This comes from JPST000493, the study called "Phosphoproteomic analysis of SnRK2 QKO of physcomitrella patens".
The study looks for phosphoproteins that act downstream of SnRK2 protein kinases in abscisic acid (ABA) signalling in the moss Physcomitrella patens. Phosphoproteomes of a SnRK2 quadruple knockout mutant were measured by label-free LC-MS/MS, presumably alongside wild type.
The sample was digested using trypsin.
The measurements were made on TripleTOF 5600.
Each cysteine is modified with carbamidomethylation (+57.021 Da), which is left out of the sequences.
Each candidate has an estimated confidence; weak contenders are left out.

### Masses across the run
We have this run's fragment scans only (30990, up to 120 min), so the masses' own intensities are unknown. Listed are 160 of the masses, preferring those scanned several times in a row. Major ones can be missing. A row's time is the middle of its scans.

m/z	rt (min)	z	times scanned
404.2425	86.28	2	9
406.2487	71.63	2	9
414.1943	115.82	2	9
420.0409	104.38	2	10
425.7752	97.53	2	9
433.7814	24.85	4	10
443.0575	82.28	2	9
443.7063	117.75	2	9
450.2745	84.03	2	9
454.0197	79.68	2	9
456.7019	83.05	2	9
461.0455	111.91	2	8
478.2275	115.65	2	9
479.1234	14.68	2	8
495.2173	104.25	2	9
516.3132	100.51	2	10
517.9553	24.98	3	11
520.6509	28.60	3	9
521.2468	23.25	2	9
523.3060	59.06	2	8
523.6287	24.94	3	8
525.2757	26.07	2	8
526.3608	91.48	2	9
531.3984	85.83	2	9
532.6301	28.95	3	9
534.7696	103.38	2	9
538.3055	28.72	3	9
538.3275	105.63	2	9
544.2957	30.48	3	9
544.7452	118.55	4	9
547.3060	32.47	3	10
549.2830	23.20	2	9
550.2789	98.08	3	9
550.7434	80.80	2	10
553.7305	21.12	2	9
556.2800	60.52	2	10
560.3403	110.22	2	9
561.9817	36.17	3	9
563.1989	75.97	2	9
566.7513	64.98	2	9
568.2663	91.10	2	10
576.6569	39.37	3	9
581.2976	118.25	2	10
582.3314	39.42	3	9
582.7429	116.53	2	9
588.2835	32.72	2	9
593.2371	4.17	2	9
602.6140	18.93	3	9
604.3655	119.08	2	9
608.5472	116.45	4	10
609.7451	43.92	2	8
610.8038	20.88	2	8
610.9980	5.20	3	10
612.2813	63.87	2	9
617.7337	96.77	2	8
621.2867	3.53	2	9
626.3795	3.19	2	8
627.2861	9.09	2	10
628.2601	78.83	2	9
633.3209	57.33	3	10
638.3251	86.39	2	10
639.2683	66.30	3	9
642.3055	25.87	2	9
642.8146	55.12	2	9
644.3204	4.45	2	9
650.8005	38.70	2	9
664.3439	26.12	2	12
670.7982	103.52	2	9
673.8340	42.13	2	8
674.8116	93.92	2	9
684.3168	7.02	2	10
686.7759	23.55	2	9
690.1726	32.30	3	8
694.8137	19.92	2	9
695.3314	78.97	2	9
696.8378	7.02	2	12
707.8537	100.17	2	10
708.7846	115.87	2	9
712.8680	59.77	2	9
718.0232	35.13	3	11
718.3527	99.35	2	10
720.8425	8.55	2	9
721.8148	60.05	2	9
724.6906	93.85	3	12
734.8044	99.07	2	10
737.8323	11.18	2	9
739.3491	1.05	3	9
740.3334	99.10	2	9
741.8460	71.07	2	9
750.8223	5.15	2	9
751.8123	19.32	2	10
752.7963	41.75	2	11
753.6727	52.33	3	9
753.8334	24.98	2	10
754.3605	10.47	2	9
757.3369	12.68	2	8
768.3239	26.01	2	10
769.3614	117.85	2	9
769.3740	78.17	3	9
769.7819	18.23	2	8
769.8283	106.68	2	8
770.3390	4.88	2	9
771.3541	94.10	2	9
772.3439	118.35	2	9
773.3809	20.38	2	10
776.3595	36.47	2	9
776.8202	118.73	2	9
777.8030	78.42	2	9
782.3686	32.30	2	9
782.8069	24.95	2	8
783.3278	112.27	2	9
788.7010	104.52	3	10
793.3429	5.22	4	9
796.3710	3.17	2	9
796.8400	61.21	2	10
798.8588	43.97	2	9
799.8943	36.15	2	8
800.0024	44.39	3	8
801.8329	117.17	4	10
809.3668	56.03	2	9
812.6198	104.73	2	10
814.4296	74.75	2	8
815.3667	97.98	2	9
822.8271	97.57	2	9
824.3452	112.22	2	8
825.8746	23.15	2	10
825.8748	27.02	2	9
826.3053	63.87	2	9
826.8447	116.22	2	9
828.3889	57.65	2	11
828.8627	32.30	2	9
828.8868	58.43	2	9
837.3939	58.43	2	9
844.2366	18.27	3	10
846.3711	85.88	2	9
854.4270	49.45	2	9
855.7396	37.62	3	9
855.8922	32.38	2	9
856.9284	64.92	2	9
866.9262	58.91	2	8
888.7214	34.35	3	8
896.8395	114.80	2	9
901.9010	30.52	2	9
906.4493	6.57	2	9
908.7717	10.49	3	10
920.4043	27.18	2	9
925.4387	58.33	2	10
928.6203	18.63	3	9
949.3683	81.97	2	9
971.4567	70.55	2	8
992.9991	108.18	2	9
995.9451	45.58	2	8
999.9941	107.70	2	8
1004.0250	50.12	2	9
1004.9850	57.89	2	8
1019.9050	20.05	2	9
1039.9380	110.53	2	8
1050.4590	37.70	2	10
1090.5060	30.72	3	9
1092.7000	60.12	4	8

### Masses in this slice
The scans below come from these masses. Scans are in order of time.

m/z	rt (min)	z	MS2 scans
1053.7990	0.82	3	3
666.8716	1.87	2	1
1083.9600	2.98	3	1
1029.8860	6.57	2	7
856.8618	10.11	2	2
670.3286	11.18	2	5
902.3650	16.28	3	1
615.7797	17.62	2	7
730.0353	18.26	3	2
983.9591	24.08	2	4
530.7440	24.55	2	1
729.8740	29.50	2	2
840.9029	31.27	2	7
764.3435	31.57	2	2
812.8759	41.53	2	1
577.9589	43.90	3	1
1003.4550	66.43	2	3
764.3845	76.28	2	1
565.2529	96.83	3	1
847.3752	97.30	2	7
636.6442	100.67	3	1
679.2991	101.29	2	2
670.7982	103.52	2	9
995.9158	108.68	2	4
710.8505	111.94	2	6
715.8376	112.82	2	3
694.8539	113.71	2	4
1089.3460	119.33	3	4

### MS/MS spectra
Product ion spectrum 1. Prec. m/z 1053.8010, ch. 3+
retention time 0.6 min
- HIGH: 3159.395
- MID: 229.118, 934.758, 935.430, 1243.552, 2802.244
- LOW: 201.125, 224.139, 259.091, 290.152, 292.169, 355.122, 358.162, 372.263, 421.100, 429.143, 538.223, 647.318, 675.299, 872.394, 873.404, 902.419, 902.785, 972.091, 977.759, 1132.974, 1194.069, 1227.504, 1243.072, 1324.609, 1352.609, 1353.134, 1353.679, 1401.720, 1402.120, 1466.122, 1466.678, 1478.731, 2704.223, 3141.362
Candidate: VEEPGYGYDQQTSEPTSLESGTQHS[Phospho]PKK
Est. probability: 40%
Close rivals: VEEPGYGYDQQTSEPTSLES[Phospho]GTQHSPKK (5%)
Too few site-determining ions to place the modification firmly.
Labelled peaks (first sequence):
201.125: a2
229.118: b2
358.162: b3
372.263: y3
675.299: b6
977.759: y26+++
1194.069: y22-H3PO4++
1243.072: y22++
1352.609: y25-H3PO4++
1466.122: y26++
2704.223: y25-H3PO4
2802.244: y25
3159.395: p

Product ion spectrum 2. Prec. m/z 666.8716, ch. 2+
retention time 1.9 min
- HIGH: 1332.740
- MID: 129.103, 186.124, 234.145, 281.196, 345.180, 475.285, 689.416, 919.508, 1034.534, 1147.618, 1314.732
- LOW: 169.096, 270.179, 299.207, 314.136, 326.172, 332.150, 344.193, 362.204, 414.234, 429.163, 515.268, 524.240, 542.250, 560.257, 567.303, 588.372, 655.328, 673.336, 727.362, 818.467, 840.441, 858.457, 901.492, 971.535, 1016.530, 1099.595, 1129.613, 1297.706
Candidate: GKLDTETLLQSK
Est. probability: 99%
Labelled peaks:
129.103: y1-H2O
169.096: b2-NH3
186.124: b2
234.145: y2
281.196: b3-H2O
299.207: b3
344.193: y3-H2O
345.180: y3-NH3
362.204: y3
414.234: b4
475.285: y4
588.372: y5
689.416: y6
727.362: b7-H2O
818.467: y7
840.441: b8-H2O
858.457: b8
901.492: y8-H2O
919.508: y8
971.535: b9
1016.530: y9-H2O
1034.534: y9
1099.595: b10
1129.613: y10-H2O
1147.618: y10
1332.740: p

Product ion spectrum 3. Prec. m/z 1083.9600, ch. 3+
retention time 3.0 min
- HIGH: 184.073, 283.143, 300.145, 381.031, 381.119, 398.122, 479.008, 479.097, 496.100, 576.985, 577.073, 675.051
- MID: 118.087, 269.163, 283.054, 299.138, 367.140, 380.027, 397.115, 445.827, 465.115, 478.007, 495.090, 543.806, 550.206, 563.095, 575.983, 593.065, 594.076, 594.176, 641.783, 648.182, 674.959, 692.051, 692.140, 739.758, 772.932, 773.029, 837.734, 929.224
Candidate: none found

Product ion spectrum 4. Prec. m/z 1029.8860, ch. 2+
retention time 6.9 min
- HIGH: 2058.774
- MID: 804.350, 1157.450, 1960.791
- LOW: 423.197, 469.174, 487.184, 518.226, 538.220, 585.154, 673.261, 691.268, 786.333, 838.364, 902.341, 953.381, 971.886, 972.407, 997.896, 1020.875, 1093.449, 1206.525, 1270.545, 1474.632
Candidate: GSGS[Phospho]TDGFIGM[Oxidation]DSNVDM[Oxidation]EK
Est. probability: 40%
Close rivals: GS[Phospho]GSTDGFIGM[Oxidation]DSNVDM[Oxidation]EK (35%); GSGST[Phospho]DGFIGM[Oxidation]DSNVDM[Oxidation]EK (10%)
Too few site-determining ions to place the modification firmly.
Labelled peaks (first sequence):
423.197: y3
487.184: b6-H3PO4
538.220: y4
585.154: b6
691.268: b8-H3PO4
786.333: y14-H2O++
804.350: b9-H3PO4
838.364: y7
902.341: b9
953.381: y8
997.896: p-CH4SO++
1020.875: p-H2O++
1093.449: y10-CH4SO
1157.450: y10
1270.545: y11
1474.632: y13
2058.774: p

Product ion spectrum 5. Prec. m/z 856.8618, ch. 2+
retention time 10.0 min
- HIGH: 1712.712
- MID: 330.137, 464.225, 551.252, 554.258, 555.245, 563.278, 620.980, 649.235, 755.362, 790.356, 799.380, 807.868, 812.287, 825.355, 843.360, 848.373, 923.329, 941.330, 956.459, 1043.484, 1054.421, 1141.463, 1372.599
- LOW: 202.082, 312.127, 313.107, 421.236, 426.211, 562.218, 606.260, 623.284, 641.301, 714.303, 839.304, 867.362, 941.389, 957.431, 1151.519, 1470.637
Candidate: ELSNQSIEYSYS[Phospho]GR
Est. probability: 95%
Labelled peaks:
202.082: int SN
312.127: int SNQ-H2O
330.137: int SNQ
464.225: y4-H3PO4
551.252: y5-H3PO4
554.258: b5-H2O
555.245: b5-NH3
562.218: y9-H2O++
641.301: b6-H2O
649.235: y5
755.362: b7-NH3
807.868: p-H3PO4++
812.287: y6
843.360: y7-H3PO4
923.329: y7-H2O
941.330: y7
956.459: y8-H3PO4
1043.484: y9-H3PO4
1054.421: y8
1141.463: y9
1151.519: b10
1372.599: y12-H3PO4
1712.712: p

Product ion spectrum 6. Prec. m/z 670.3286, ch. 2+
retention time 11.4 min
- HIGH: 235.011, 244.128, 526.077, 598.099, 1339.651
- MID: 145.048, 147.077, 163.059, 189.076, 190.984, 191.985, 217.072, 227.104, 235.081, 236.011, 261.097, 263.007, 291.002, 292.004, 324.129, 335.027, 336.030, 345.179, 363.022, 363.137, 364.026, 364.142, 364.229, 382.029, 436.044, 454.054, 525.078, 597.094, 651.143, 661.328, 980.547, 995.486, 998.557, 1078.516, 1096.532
Candidate: SKSIDAT[Phospho]VLTPQ
Est. probability: 40%
Close rivals: S[Phospho]KSIDATVLTPQ (20%); SKS[Phospho]IDATVLTPQ (15%)
Too few site-determining ions to place the modification firmly.
Labelled peaks (first sequence):
147.077: y1
227.104: y2-NH3
244.128: y2
345.179: y3
661.328: p-H2O++
995.486: b9
998.557: b10-H3PO4
1078.516: b10-H2O
1096.532: b10
1339.651: p

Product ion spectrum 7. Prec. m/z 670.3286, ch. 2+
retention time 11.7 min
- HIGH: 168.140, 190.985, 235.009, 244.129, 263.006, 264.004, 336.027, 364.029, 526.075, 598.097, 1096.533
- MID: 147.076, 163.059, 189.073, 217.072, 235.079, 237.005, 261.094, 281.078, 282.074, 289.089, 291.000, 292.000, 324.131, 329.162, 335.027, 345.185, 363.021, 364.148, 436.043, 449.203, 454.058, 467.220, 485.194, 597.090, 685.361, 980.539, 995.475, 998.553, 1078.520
Candidate: SKSIDAT[Phospho]VLTPQ
Est. probability: 40%
Close rivals: S[Phospho]KSIDATVLTPQ (25%); SKS[Phospho]IDATVLTPQ (15%)
Too few site-determining ions to place the modification firmly.
Labelled peaks (first sequence):
147.076: y1
244.129: y2
685.361: b7-H3PO4
995.475: b9
998.553: b10-H3PO4
1078.520: b10-H2O
1096.533: b10

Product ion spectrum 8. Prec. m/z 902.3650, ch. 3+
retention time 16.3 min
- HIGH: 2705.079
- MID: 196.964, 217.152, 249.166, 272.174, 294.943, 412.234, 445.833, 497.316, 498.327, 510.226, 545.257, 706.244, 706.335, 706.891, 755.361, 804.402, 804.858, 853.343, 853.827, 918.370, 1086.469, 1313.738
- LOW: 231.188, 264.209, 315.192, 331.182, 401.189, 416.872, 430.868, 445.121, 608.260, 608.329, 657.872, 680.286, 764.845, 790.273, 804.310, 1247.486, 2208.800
Candidate: DSVKDDEEVDDEDQDDDEDPKPR
Est. probability: 90%
Labelled peaks:
249.166: y4++
272.174: y2
497.316: y4
545.257: b5
918.370: b8
1086.469: y9
1247.486: b11
2208.800: b19
2705.079: p

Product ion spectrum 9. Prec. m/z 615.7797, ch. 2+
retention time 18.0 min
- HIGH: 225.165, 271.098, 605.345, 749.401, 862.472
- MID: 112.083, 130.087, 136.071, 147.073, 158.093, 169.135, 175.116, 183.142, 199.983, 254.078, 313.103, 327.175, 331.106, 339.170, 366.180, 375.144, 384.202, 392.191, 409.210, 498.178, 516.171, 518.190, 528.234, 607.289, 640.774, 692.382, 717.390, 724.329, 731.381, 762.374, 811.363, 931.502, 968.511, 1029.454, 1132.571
Candidate: SNS[Phospho]LGSPVFSR
Est. probability: 60%
Close rivals: S[Phospho]NSLGSPVFSR (35%)
Too few site-determining ions to place the modification firmly.
Labelled peaks (first sequence):
158.093: y1-NH3
175.116: y1
392.191: y3-NH3
528.234: b6-H3PO4
605.345: y5
692.382: y6
731.381: y7-H2O
749.401: y7
862.472: y8
931.502: y9-H3PO4

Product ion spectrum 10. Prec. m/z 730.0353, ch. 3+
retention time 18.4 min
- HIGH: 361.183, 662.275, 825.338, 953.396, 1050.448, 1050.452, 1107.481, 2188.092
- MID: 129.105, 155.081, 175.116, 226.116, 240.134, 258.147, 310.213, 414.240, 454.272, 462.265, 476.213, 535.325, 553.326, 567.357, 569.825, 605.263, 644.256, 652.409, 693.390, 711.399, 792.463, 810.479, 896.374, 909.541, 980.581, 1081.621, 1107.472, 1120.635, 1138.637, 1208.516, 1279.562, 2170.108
Candidate: EKPVIGSVVATGPGAYGEDGER
Est. probability: 99%
Labelled peaks:
155.081: int GP
175.116: y1
240.134: b2-H2O
258.147: b2
310.213: int PVI
361.183: y3
454.272: b4
476.213: y4
567.357: b5
569.825: b12++
605.263: y5
644.256: y6-H2O
662.275: y6
693.390: b7-H2O
711.399: b7
792.463: b8-H2O
810.479: b8
825.338: y7
896.374: y8
909.541: b9
953.396: y9
980.581: b10
1050.448: y10
1081.621: b11
1107.472: y11
1120.635: b12-H2O
1138.637: b12
1208.516: y12
1279.562: y13
2188.092: p

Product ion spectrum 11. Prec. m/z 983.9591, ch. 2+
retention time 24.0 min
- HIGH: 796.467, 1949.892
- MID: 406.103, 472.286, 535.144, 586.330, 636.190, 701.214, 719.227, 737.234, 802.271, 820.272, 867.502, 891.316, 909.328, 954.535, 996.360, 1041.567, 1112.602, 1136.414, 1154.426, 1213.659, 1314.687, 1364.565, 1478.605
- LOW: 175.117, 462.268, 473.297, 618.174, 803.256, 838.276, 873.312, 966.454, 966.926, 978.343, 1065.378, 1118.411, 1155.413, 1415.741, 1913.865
Candidate: AEAAET[Phospho]TTASSAPINPSIR
Est. probability: 95%
Labelled peaks:
175.117: y1
472.286: y4
586.330: y5
796.467: y7
867.502: y8
954.535: y9
1041.567: y10
1112.602: y11
1213.659: y12
1314.687: y13
1478.605: b15-NH3

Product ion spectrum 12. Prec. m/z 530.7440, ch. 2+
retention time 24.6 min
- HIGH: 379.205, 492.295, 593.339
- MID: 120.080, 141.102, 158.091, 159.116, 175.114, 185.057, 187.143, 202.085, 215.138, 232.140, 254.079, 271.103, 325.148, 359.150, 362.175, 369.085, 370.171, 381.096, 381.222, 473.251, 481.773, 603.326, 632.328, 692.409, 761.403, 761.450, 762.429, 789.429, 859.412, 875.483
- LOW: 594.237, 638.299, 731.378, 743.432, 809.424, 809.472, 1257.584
Candidate: SNS[Phospho]VTLFGR
Est. probability: 99%
Labelled peaks:
120.080: Imm-F
158.091: y1-NH3
185.057: b2-NH3
187.143: int TL-CO
202.085: b2
215.138: int TL
232.140: y2
271.103: b3-H3PO4
362.175: y3-NH3
369.085: b3
370.171: b4-H3PO4
379.205: y3
381.222: y7-H3PO4++
492.295: y4
593.339: y5
692.409: y6
731.378: b7-H3PO4
859.412: y7
875.483: y8-H3PO4

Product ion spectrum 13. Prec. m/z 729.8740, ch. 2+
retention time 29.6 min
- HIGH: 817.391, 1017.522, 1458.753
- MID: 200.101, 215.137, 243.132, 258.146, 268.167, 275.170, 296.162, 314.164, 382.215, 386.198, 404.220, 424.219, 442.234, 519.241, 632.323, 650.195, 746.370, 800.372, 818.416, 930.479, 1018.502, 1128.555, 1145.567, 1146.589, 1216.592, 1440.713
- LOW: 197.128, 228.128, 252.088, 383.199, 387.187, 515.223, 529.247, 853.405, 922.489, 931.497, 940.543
Candidate: ELAQSLANLDEQK
Est. probability: 99%
Labelled peaks:
200.101: int AQ
215.137: a2
243.132: b2
258.146: y2-NH3
275.170: y2
296.162: b3-H2O
386.198: y3-H2O
387.187: y3-NH3
404.220: y3
424.219: b4-H2O
442.234: b4
519.241: y4
632.323: y5
746.370: y6
800.372: y7-NH3
817.391: y7
922.489: b9-H2O
930.479: y8
1017.522: y9
1128.555: y10-NH3
1145.567: y10

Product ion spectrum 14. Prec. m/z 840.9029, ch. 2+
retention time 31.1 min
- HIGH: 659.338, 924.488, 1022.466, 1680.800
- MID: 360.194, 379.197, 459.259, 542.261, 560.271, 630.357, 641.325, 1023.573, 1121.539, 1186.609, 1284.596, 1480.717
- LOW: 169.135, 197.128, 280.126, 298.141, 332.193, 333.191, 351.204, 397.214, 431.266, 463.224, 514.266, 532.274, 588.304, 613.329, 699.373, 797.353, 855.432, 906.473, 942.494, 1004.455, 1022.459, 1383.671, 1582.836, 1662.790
Candidate: EAPVYVPQS[Phospho]PSLTGR
Est. probability: 99%
Labelled peaks:
169.135: int PV-CO
197.128: int PV
280.126: b3-H2O
298.141: b3
333.191: y3
360.194: int PVY
379.197: b4-H2O
397.214: b4
459.259: int PVYV
532.274: a5
542.261: b5-H2O
560.271: b5
613.329: y6-NH3
630.357: y6
641.325: b6-H2O
659.338: b6
699.373: y7-H3PO4
797.353: y7
924.488: y9-H3PO4
1004.455: y9-H2O
1022.466: y9
1023.573: y10-H3PO4
1121.539: y10
1186.609: y11-H3PO4
1284.596: y11
1383.671: y12
1480.717: y13
1680.800: p

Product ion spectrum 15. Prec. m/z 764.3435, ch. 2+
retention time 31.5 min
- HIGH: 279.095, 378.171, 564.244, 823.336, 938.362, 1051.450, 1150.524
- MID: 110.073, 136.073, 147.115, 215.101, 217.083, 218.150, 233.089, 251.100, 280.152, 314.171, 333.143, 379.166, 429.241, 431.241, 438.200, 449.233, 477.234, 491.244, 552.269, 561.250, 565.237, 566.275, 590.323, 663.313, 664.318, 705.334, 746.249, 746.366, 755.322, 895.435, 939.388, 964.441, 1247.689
Candidate: YDVVLDCVGECAK
Est. probability: 99%
Labelled peaks:
136.073: Imm-Y
147.115: y1
215.101: int DV
218.150: y2
251.100: a2
279.095: b2
314.171: int DVV
378.171: b3
477.234: b4
564.244: y5
590.323: b5
663.313: y6
705.334: b6
823.336: y7
938.362: y8
964.441: b8
1051.450: y9
1150.524: b10

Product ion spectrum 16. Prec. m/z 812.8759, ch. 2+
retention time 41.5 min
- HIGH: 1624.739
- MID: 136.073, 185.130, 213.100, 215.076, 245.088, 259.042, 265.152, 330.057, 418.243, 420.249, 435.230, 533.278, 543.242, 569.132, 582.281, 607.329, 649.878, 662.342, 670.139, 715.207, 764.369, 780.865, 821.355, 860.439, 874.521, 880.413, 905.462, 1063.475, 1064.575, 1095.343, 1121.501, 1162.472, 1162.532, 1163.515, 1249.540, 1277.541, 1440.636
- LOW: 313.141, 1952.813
Candidate: AIYDPNAPLCVS[Phospho]PK
Est. probability: 90%
Labelled peaks:
136.073: Imm-Y
185.130: b2
880.413: y7
1064.575: y10-H3PO4
1162.532: y10
1277.541: y11
1440.636: y12

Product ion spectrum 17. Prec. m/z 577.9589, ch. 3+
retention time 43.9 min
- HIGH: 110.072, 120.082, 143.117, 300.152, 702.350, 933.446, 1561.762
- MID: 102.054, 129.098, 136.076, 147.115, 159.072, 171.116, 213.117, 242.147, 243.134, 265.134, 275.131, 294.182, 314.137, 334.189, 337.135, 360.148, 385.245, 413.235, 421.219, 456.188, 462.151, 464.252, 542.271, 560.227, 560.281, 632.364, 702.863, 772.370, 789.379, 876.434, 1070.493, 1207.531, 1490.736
Candidate: GIASPVHHGGGFSSFFK
Est. probability: 99%
Labelled peaks:
110.072: Imm-H
120.082: Imm-F
143.117: a2
147.115: y1
171.116: b2
242.147: b3
294.182: y2
334.189: int PVH
421.219: int SPVH
702.350: y13++
772.370: y15-H2O++
876.434: y8
933.446: y9
1070.493: y10
1490.736: y14
1561.762: y15

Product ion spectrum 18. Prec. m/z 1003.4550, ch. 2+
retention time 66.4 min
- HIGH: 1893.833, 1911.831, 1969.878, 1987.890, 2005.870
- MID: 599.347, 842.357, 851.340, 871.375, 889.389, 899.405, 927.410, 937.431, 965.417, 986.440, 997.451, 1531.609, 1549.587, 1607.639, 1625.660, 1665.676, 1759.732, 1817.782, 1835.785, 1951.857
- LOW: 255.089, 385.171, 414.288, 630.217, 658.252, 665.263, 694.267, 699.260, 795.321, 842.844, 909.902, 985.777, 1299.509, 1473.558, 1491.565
Candidate: no peptide assigned

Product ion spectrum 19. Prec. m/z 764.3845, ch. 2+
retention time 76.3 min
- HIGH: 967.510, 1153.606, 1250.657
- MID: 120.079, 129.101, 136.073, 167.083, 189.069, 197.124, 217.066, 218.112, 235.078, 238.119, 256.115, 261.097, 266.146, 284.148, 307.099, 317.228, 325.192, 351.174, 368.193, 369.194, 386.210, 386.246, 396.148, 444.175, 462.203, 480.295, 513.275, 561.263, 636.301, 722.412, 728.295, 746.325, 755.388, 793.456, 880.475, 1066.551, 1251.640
Candidate: GGYPSVSSALEYAVK
Est. probability: 99%
Labelled peaks:
129.101: y1-H2O
136.073: Imm-Y
462.203: b5
561.263: b6
722.412: y6
755.388: p-H2O++
793.456: y7
880.475: y8
967.510: y9
1153.606: y11
1250.657: y12

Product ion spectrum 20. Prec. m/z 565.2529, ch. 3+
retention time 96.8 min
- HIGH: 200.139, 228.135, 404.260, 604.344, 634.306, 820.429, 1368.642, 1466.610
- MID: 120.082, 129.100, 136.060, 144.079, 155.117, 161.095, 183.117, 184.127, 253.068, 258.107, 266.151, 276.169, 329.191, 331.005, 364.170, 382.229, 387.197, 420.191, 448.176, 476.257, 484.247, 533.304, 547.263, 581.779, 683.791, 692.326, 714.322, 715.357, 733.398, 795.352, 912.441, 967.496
Candidate: NLTSSGS[Phospho]FSEAETRK
Est. probability: 40%
Close rivals: NLTS[Phospho]SGSFSEAETRK (30%); NLTSS[Phospho]GSFSEAETRK (25%)
Too few site-determining ions to place the modification firmly.
Labelled peaks (first sequence):
120.082: Imm-F
200.139: a2
228.135: b2
404.260: y3
484.247: y8++
533.304: y4
547.263: y10-H3PO4++
604.344: y5
634.306: y12-H3PO4++
733.398: y6
820.429: y7
967.496: y8
1368.642: y13-H3PO4
1466.610: y13

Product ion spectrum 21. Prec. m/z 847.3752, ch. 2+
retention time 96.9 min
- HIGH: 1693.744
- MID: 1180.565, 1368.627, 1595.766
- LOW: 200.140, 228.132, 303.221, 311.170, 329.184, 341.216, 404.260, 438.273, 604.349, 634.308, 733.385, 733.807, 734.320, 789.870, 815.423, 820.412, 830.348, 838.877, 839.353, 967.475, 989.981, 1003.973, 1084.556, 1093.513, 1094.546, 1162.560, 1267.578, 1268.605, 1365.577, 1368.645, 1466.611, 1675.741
Candidate: NLTSSGS[Phospho]FSEAETRK
Est. probability: 45%
Close rivals: NLTSS[Phospho]GSFSEAETRK (40%); NLTS[Phospho]SGSFSEAETRK (10%)
Too few site-determining ions to place the modification firmly.
Labelled peaks (first sequence):
200.140: a2
228.132: b2
311.170: b3-H2O
329.184: b3
404.260: y3
604.349: y5
634.308: y12-H3PO4++
733.385: y6
733.807: y13++
820.412: y7
838.877: p-NH3++
967.475: y8
1093.513: y10-H3PO4
1180.565: y11-H3PO4
1267.578: y12-H3PO4
1365.577: y12
1368.645: y13-H3PO4
1466.611: y13
1693.744: p

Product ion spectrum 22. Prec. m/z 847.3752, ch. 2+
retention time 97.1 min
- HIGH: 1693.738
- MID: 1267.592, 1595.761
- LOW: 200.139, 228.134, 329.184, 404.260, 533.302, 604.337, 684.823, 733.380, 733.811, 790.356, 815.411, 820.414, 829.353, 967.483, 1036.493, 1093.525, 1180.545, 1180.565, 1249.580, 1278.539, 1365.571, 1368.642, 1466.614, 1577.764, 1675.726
Candidate: NLTSSGS[Phospho]FSEAETRK
Est. probability: 85%
Close rivals: NLTSS[Phospho]GSFSEAETRK (10%)
Too few site-determining ions to place the modification firmly.
Labelled peaks (first sequence):
200.139: a2
228.134: b2
329.184: b3
404.260: y3
533.302: y4
604.337: y5
684.823: y13-H3PO4++
733.380: y6
733.811: y13++
790.356: y14++
820.414: y7
967.483: y8
1036.493: y9-H3PO4
1093.525: y10-H3PO4
1180.565: y11-H3PO4
1267.592: y12-H3PO4
1278.539: y11
1365.571: y12
1368.642: y13-H3PO4
1466.614: y13
1693.738: p

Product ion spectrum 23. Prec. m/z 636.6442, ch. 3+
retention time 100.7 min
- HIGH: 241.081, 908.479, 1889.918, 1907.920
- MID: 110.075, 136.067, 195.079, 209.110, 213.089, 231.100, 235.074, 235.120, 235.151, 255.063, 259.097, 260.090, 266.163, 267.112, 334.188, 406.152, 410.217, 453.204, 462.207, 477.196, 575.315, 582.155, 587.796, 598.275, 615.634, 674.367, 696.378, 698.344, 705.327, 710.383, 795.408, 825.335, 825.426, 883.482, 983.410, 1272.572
Candidate: EEEEFAHKPHVGKEEL
Est. probability: 90%
Labelled peaks:
110.075: Imm-H
231.100: a2
241.081: b2-H2O
259.097: b2
334.188: int PHV
575.315: y5
674.367: y6
696.378: y12++
825.426: y14++
908.479: y8
983.410: b8-NH3
1907.920: p

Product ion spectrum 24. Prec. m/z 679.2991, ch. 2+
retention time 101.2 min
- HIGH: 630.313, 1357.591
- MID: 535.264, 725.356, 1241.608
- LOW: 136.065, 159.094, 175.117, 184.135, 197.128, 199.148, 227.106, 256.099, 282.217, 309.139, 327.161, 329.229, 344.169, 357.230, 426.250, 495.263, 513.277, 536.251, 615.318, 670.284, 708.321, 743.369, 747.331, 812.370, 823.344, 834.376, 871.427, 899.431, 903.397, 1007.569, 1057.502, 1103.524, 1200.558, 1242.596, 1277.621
Candidate: RSLS[Phospho]SPDSSWR
Est. probability: 95%
Labelled peaks:
159.094: Imm-W
175.117: y1
329.229: a3
344.169: y2-NH3
357.230: b3
426.250: b4-H3PO4
513.277: b5-H3PO4
535.264: y4
630.313: p-H3PO4++
670.284: p-H2O++
708.321: b6
725.356: b7-H3PO4
747.331: y6
823.344: b7
834.376: y7
899.431: b9-H3PO4
903.397: y8-H3PO4
1103.524: y10-H3PO4
1357.591: p

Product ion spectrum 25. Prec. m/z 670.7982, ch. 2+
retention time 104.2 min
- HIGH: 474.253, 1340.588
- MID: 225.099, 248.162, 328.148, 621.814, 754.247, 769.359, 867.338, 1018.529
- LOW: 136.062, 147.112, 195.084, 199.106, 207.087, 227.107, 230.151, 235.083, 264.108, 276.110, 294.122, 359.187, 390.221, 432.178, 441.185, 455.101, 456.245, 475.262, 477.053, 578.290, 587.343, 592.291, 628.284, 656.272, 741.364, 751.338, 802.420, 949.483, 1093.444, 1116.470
Candidate: SHS[Phospho]FSGAIPETK
Est. probability: 99%
Labelled peaks:
147.112: y1
207.087: b2-H2O
225.099: b2
230.151: y2-H2O
248.162: y2
294.122: b3-H3PO4
328.148: int PET
359.187: y3-H2O
441.185: b4-H3PO4
456.245: y4-H2O
474.253: y4
475.262: y9++
578.290: y11-H3PO4++
587.343: y5
621.814: p-H3PO4++
656.272: b7-H3PO4
754.247: b7
769.359: b8-H3PO4
802.420: y8
867.338: b8
949.483: y9
1018.529: y10-H3PO4
1093.444: b10
1340.588: p

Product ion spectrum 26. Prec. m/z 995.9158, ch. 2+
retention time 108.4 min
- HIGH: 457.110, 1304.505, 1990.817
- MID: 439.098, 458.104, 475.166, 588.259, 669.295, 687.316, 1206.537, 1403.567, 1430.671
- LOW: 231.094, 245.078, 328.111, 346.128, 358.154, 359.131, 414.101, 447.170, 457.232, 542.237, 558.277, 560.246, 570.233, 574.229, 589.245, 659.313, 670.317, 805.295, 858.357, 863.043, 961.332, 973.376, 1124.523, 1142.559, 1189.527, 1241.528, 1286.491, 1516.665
Candidate: TEDEIVPSM[Oxidation]DTQESS[Phospho]VK
Est. probability: 45%
Close rivals: TEDEIVPSM[Oxidation]DTQES[Phospho]SVK (35%); TEDEIVPSM[Oxidation]DT[Phospho]QESSVK (10%)
Too few site-determining ions to place the modification firmly.
Labelled peaks (first sequence):
231.094: b2
245.078: int ED
328.111: b3-H2O
346.128: b3
447.170: a4
475.166: b4
570.233: b5-H2O
588.259: b5
687.316: b6
858.357: y7
973.376: y8
1206.537: y11-H3PO4
1286.491: y11-H2O
1304.505: y11
1403.567: y12
1516.665: y13
1990.817: p

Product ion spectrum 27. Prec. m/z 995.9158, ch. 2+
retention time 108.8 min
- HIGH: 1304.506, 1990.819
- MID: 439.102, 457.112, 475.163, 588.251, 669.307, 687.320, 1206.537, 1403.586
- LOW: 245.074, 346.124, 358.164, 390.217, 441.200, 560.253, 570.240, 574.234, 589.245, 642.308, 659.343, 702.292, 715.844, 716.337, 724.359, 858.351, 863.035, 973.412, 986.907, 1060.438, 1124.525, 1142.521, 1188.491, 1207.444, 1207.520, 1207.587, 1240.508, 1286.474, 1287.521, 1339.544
Candidate: TEDEIVPSM[Oxidation]DTQESS[Phospho]VK
Est. probability: 45%
Close rivals: TEDEIVPSM[Oxidation]DTQES[Phospho]SVK (40%)
Too few site-determining ions to place the modification firmly.
Labelled peaks (first sequence):
245.074: int ED
346.124: b3
475.163: b4
560.253: a5
570.240: b5-H2O
588.251: b5
659.343: y6-H3PO4
669.307: b6-H2O
687.320: b6
702.292: y12++
858.351: y7
986.907: p-H2O++
1206.537: y11-H3PO4
1207.444: y10
1240.508: y11-CH4SO
1304.506: y11
1403.586: y12
1990.819: p

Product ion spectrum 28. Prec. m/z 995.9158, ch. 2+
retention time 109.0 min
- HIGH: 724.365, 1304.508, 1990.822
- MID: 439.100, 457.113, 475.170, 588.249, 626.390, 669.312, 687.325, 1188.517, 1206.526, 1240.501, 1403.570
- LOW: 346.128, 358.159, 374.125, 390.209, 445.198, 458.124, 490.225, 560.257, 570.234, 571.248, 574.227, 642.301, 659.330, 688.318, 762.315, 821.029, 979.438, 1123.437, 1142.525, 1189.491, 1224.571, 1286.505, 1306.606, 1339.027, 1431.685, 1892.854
Candidate: TEDEIVPSM[Oxidation]DTQES[Phospho]SVK
Est. probability: 40%
Close rivals: TEDEIVPSM[Oxidation]DTQESS[Phospho]VK (35%); TEDEIVPSM[Oxidation]DT[Phospho]QESSVK (10%); TEDEIVPS[Phospho]M[Oxidation]DTQESSVK (5%)
Too few site-determining ions to place the modification firmly.
Labelled peaks (first sequence):
346.128: b3
358.159: int DEI
475.170: b4
560.257: a5
570.234: b5-H2O
588.249: b5
659.330: y6-H3PO4
669.312: b6-H2O
687.325: b6
1206.526: y11-H3PO4
1286.505: y11-H2O
1304.508: y11
1403.570: y12
1990.822: p

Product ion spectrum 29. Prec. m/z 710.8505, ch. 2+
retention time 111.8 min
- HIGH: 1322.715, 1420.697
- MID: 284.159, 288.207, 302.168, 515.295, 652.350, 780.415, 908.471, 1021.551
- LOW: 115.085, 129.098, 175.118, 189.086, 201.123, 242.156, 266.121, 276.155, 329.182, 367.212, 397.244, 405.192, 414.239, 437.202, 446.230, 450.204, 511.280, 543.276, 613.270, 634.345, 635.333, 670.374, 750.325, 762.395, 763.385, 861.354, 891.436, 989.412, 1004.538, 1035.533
Candidate: TSILQQHTGS[Phospho]LR
Est. probability: 90%
Close rivals: TSILQQHT[Phospho]GSLR (5%)
Too few site-determining ions to place the modification firmly.
Labelled peaks (first sequence):
175.118: y1
189.086: b2
201.123: int SI
284.159: b3-H2O
288.207: y2
302.168: b3
397.244: b4-H2O
414.239: y4-H3PO4
446.230: b8-H2O++
511.280: y9-H3PO4++
515.295: y5-H3PO4
613.270: y5
652.350: y6-H3PO4
750.325: y6
780.415: y7-H3PO4
861.354: y7-NH3
908.471: y8-H3PO4
989.412: y8-NH3
1021.551: y9-H3PO4
1035.533: b10-H3PO4
1420.697: p

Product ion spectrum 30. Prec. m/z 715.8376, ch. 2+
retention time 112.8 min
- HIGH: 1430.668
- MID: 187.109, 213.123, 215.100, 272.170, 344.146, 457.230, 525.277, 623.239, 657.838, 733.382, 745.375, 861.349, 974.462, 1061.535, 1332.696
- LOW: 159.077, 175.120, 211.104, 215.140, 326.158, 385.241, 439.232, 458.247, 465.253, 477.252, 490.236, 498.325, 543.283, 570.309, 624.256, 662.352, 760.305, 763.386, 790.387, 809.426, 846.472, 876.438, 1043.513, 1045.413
Candidate: DVEIITHPSS[Phospho]PR
Est. probability: 90%
Close rivals: DVEIITHPS[Phospho]SPR (5%)
Too few site-determining ions to place the modification firmly.
Labelled peaks (first sequence):
175.120: y1
187.109: a2
215.100: b2
272.170: y2
344.146: b3
457.230: b4
525.277: y5-H3PO4
570.309: b5
623.239: y5
760.305: y6
763.386: y7-H3PO4
861.349: y7
974.462: y8
1061.535: b10-H3PO4

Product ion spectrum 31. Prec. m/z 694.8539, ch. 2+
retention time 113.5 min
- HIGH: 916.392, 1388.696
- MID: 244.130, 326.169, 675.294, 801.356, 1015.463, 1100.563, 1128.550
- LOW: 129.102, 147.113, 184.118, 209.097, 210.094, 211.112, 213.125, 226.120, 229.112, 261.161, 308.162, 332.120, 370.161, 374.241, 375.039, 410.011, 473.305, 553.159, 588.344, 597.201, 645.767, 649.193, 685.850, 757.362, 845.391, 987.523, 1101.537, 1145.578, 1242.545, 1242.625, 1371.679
Candidate: DALRETDDVLNK
Est. probability: 80%
Close rivals: DKTGQGVDDVLNK (5%)
More than one peptide fits the precursor and some of the fragments.
Labelled peaks (first sequence):
129.102: y1-H2O
147.113: y1
244.130: y2-NH3
261.161: y2
374.241: y3
473.305: y4
588.344: y5
685.850: p-H2O++
916.392: b8
1015.463: b9
1100.563: a10
1128.550: b10
1388.696: p

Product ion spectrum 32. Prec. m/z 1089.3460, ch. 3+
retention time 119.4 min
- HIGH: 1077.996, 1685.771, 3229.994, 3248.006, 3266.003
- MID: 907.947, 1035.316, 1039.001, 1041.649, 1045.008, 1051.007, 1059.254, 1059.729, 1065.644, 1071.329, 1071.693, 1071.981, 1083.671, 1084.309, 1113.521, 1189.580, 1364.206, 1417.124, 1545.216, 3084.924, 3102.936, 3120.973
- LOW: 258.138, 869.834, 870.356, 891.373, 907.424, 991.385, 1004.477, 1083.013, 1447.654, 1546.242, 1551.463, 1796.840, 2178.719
Candidate: unknown

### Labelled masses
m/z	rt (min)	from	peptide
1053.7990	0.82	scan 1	VEEPGYGYDQQTSEPTSLESGTQHS[Phospho]PKK (only a guess)
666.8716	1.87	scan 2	GKLDTETLLQSK
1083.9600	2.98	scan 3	unknown
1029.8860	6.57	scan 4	GSGS[Phospho]TDGFIGM[Oxidation]DSNVDM[Oxidation]EK (site uncertain)
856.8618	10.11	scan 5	ELSNQSIEYSYS[Phospho]GR
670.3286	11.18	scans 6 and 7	SKSIDAT[Phospho]VLTPQ (only a guess)
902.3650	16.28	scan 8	DSVKDDEEVDDEDQDDDEDPKPR
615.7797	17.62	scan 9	SNS[Phospho]LGSPVFSR (site uncertain)
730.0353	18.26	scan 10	EKPVIGSVVATGPGAYGEDGER
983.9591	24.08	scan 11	AEAAET[Phospho]TTASSAPINPSIR
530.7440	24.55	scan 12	SNS[Phospho]VTLFGR
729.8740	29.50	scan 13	ELAQSLANLDEQK
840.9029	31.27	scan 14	EAPVYVPQS[Phospho]PSLTGR
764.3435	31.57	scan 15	YDVVLDCVGECAK
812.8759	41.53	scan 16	AIYDPNAPLCVS[Phospho]PK
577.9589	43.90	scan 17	GIASPVHHGGGFSSFFK
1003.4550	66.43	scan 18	unknown
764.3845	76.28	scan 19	GGYPSVSSALEYAVK
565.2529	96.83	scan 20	NLTSSGS[Phospho]FSEAETRK (site uncertain)
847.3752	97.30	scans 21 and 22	NLTSSGS[Phospho]FSEAETRK (site uncertain)
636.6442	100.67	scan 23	EEEEFAHKPHVGKEEL
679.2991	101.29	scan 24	RSLS[Phospho]SPDSSWR
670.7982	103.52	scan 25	SHS[Phospho]FSGAIPETK
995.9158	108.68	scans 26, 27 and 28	TEDEIVPSM[Oxidation]DTQESS[Phospho]VK (site uncertain)
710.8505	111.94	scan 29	TSILQQHTGS[Phospho]LR (site uncertain)
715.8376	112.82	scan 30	DVEIITHPSS[Phospho]PR (site uncertain)
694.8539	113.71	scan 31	DALRETDDVLNK (uncertain)
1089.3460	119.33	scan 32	unknown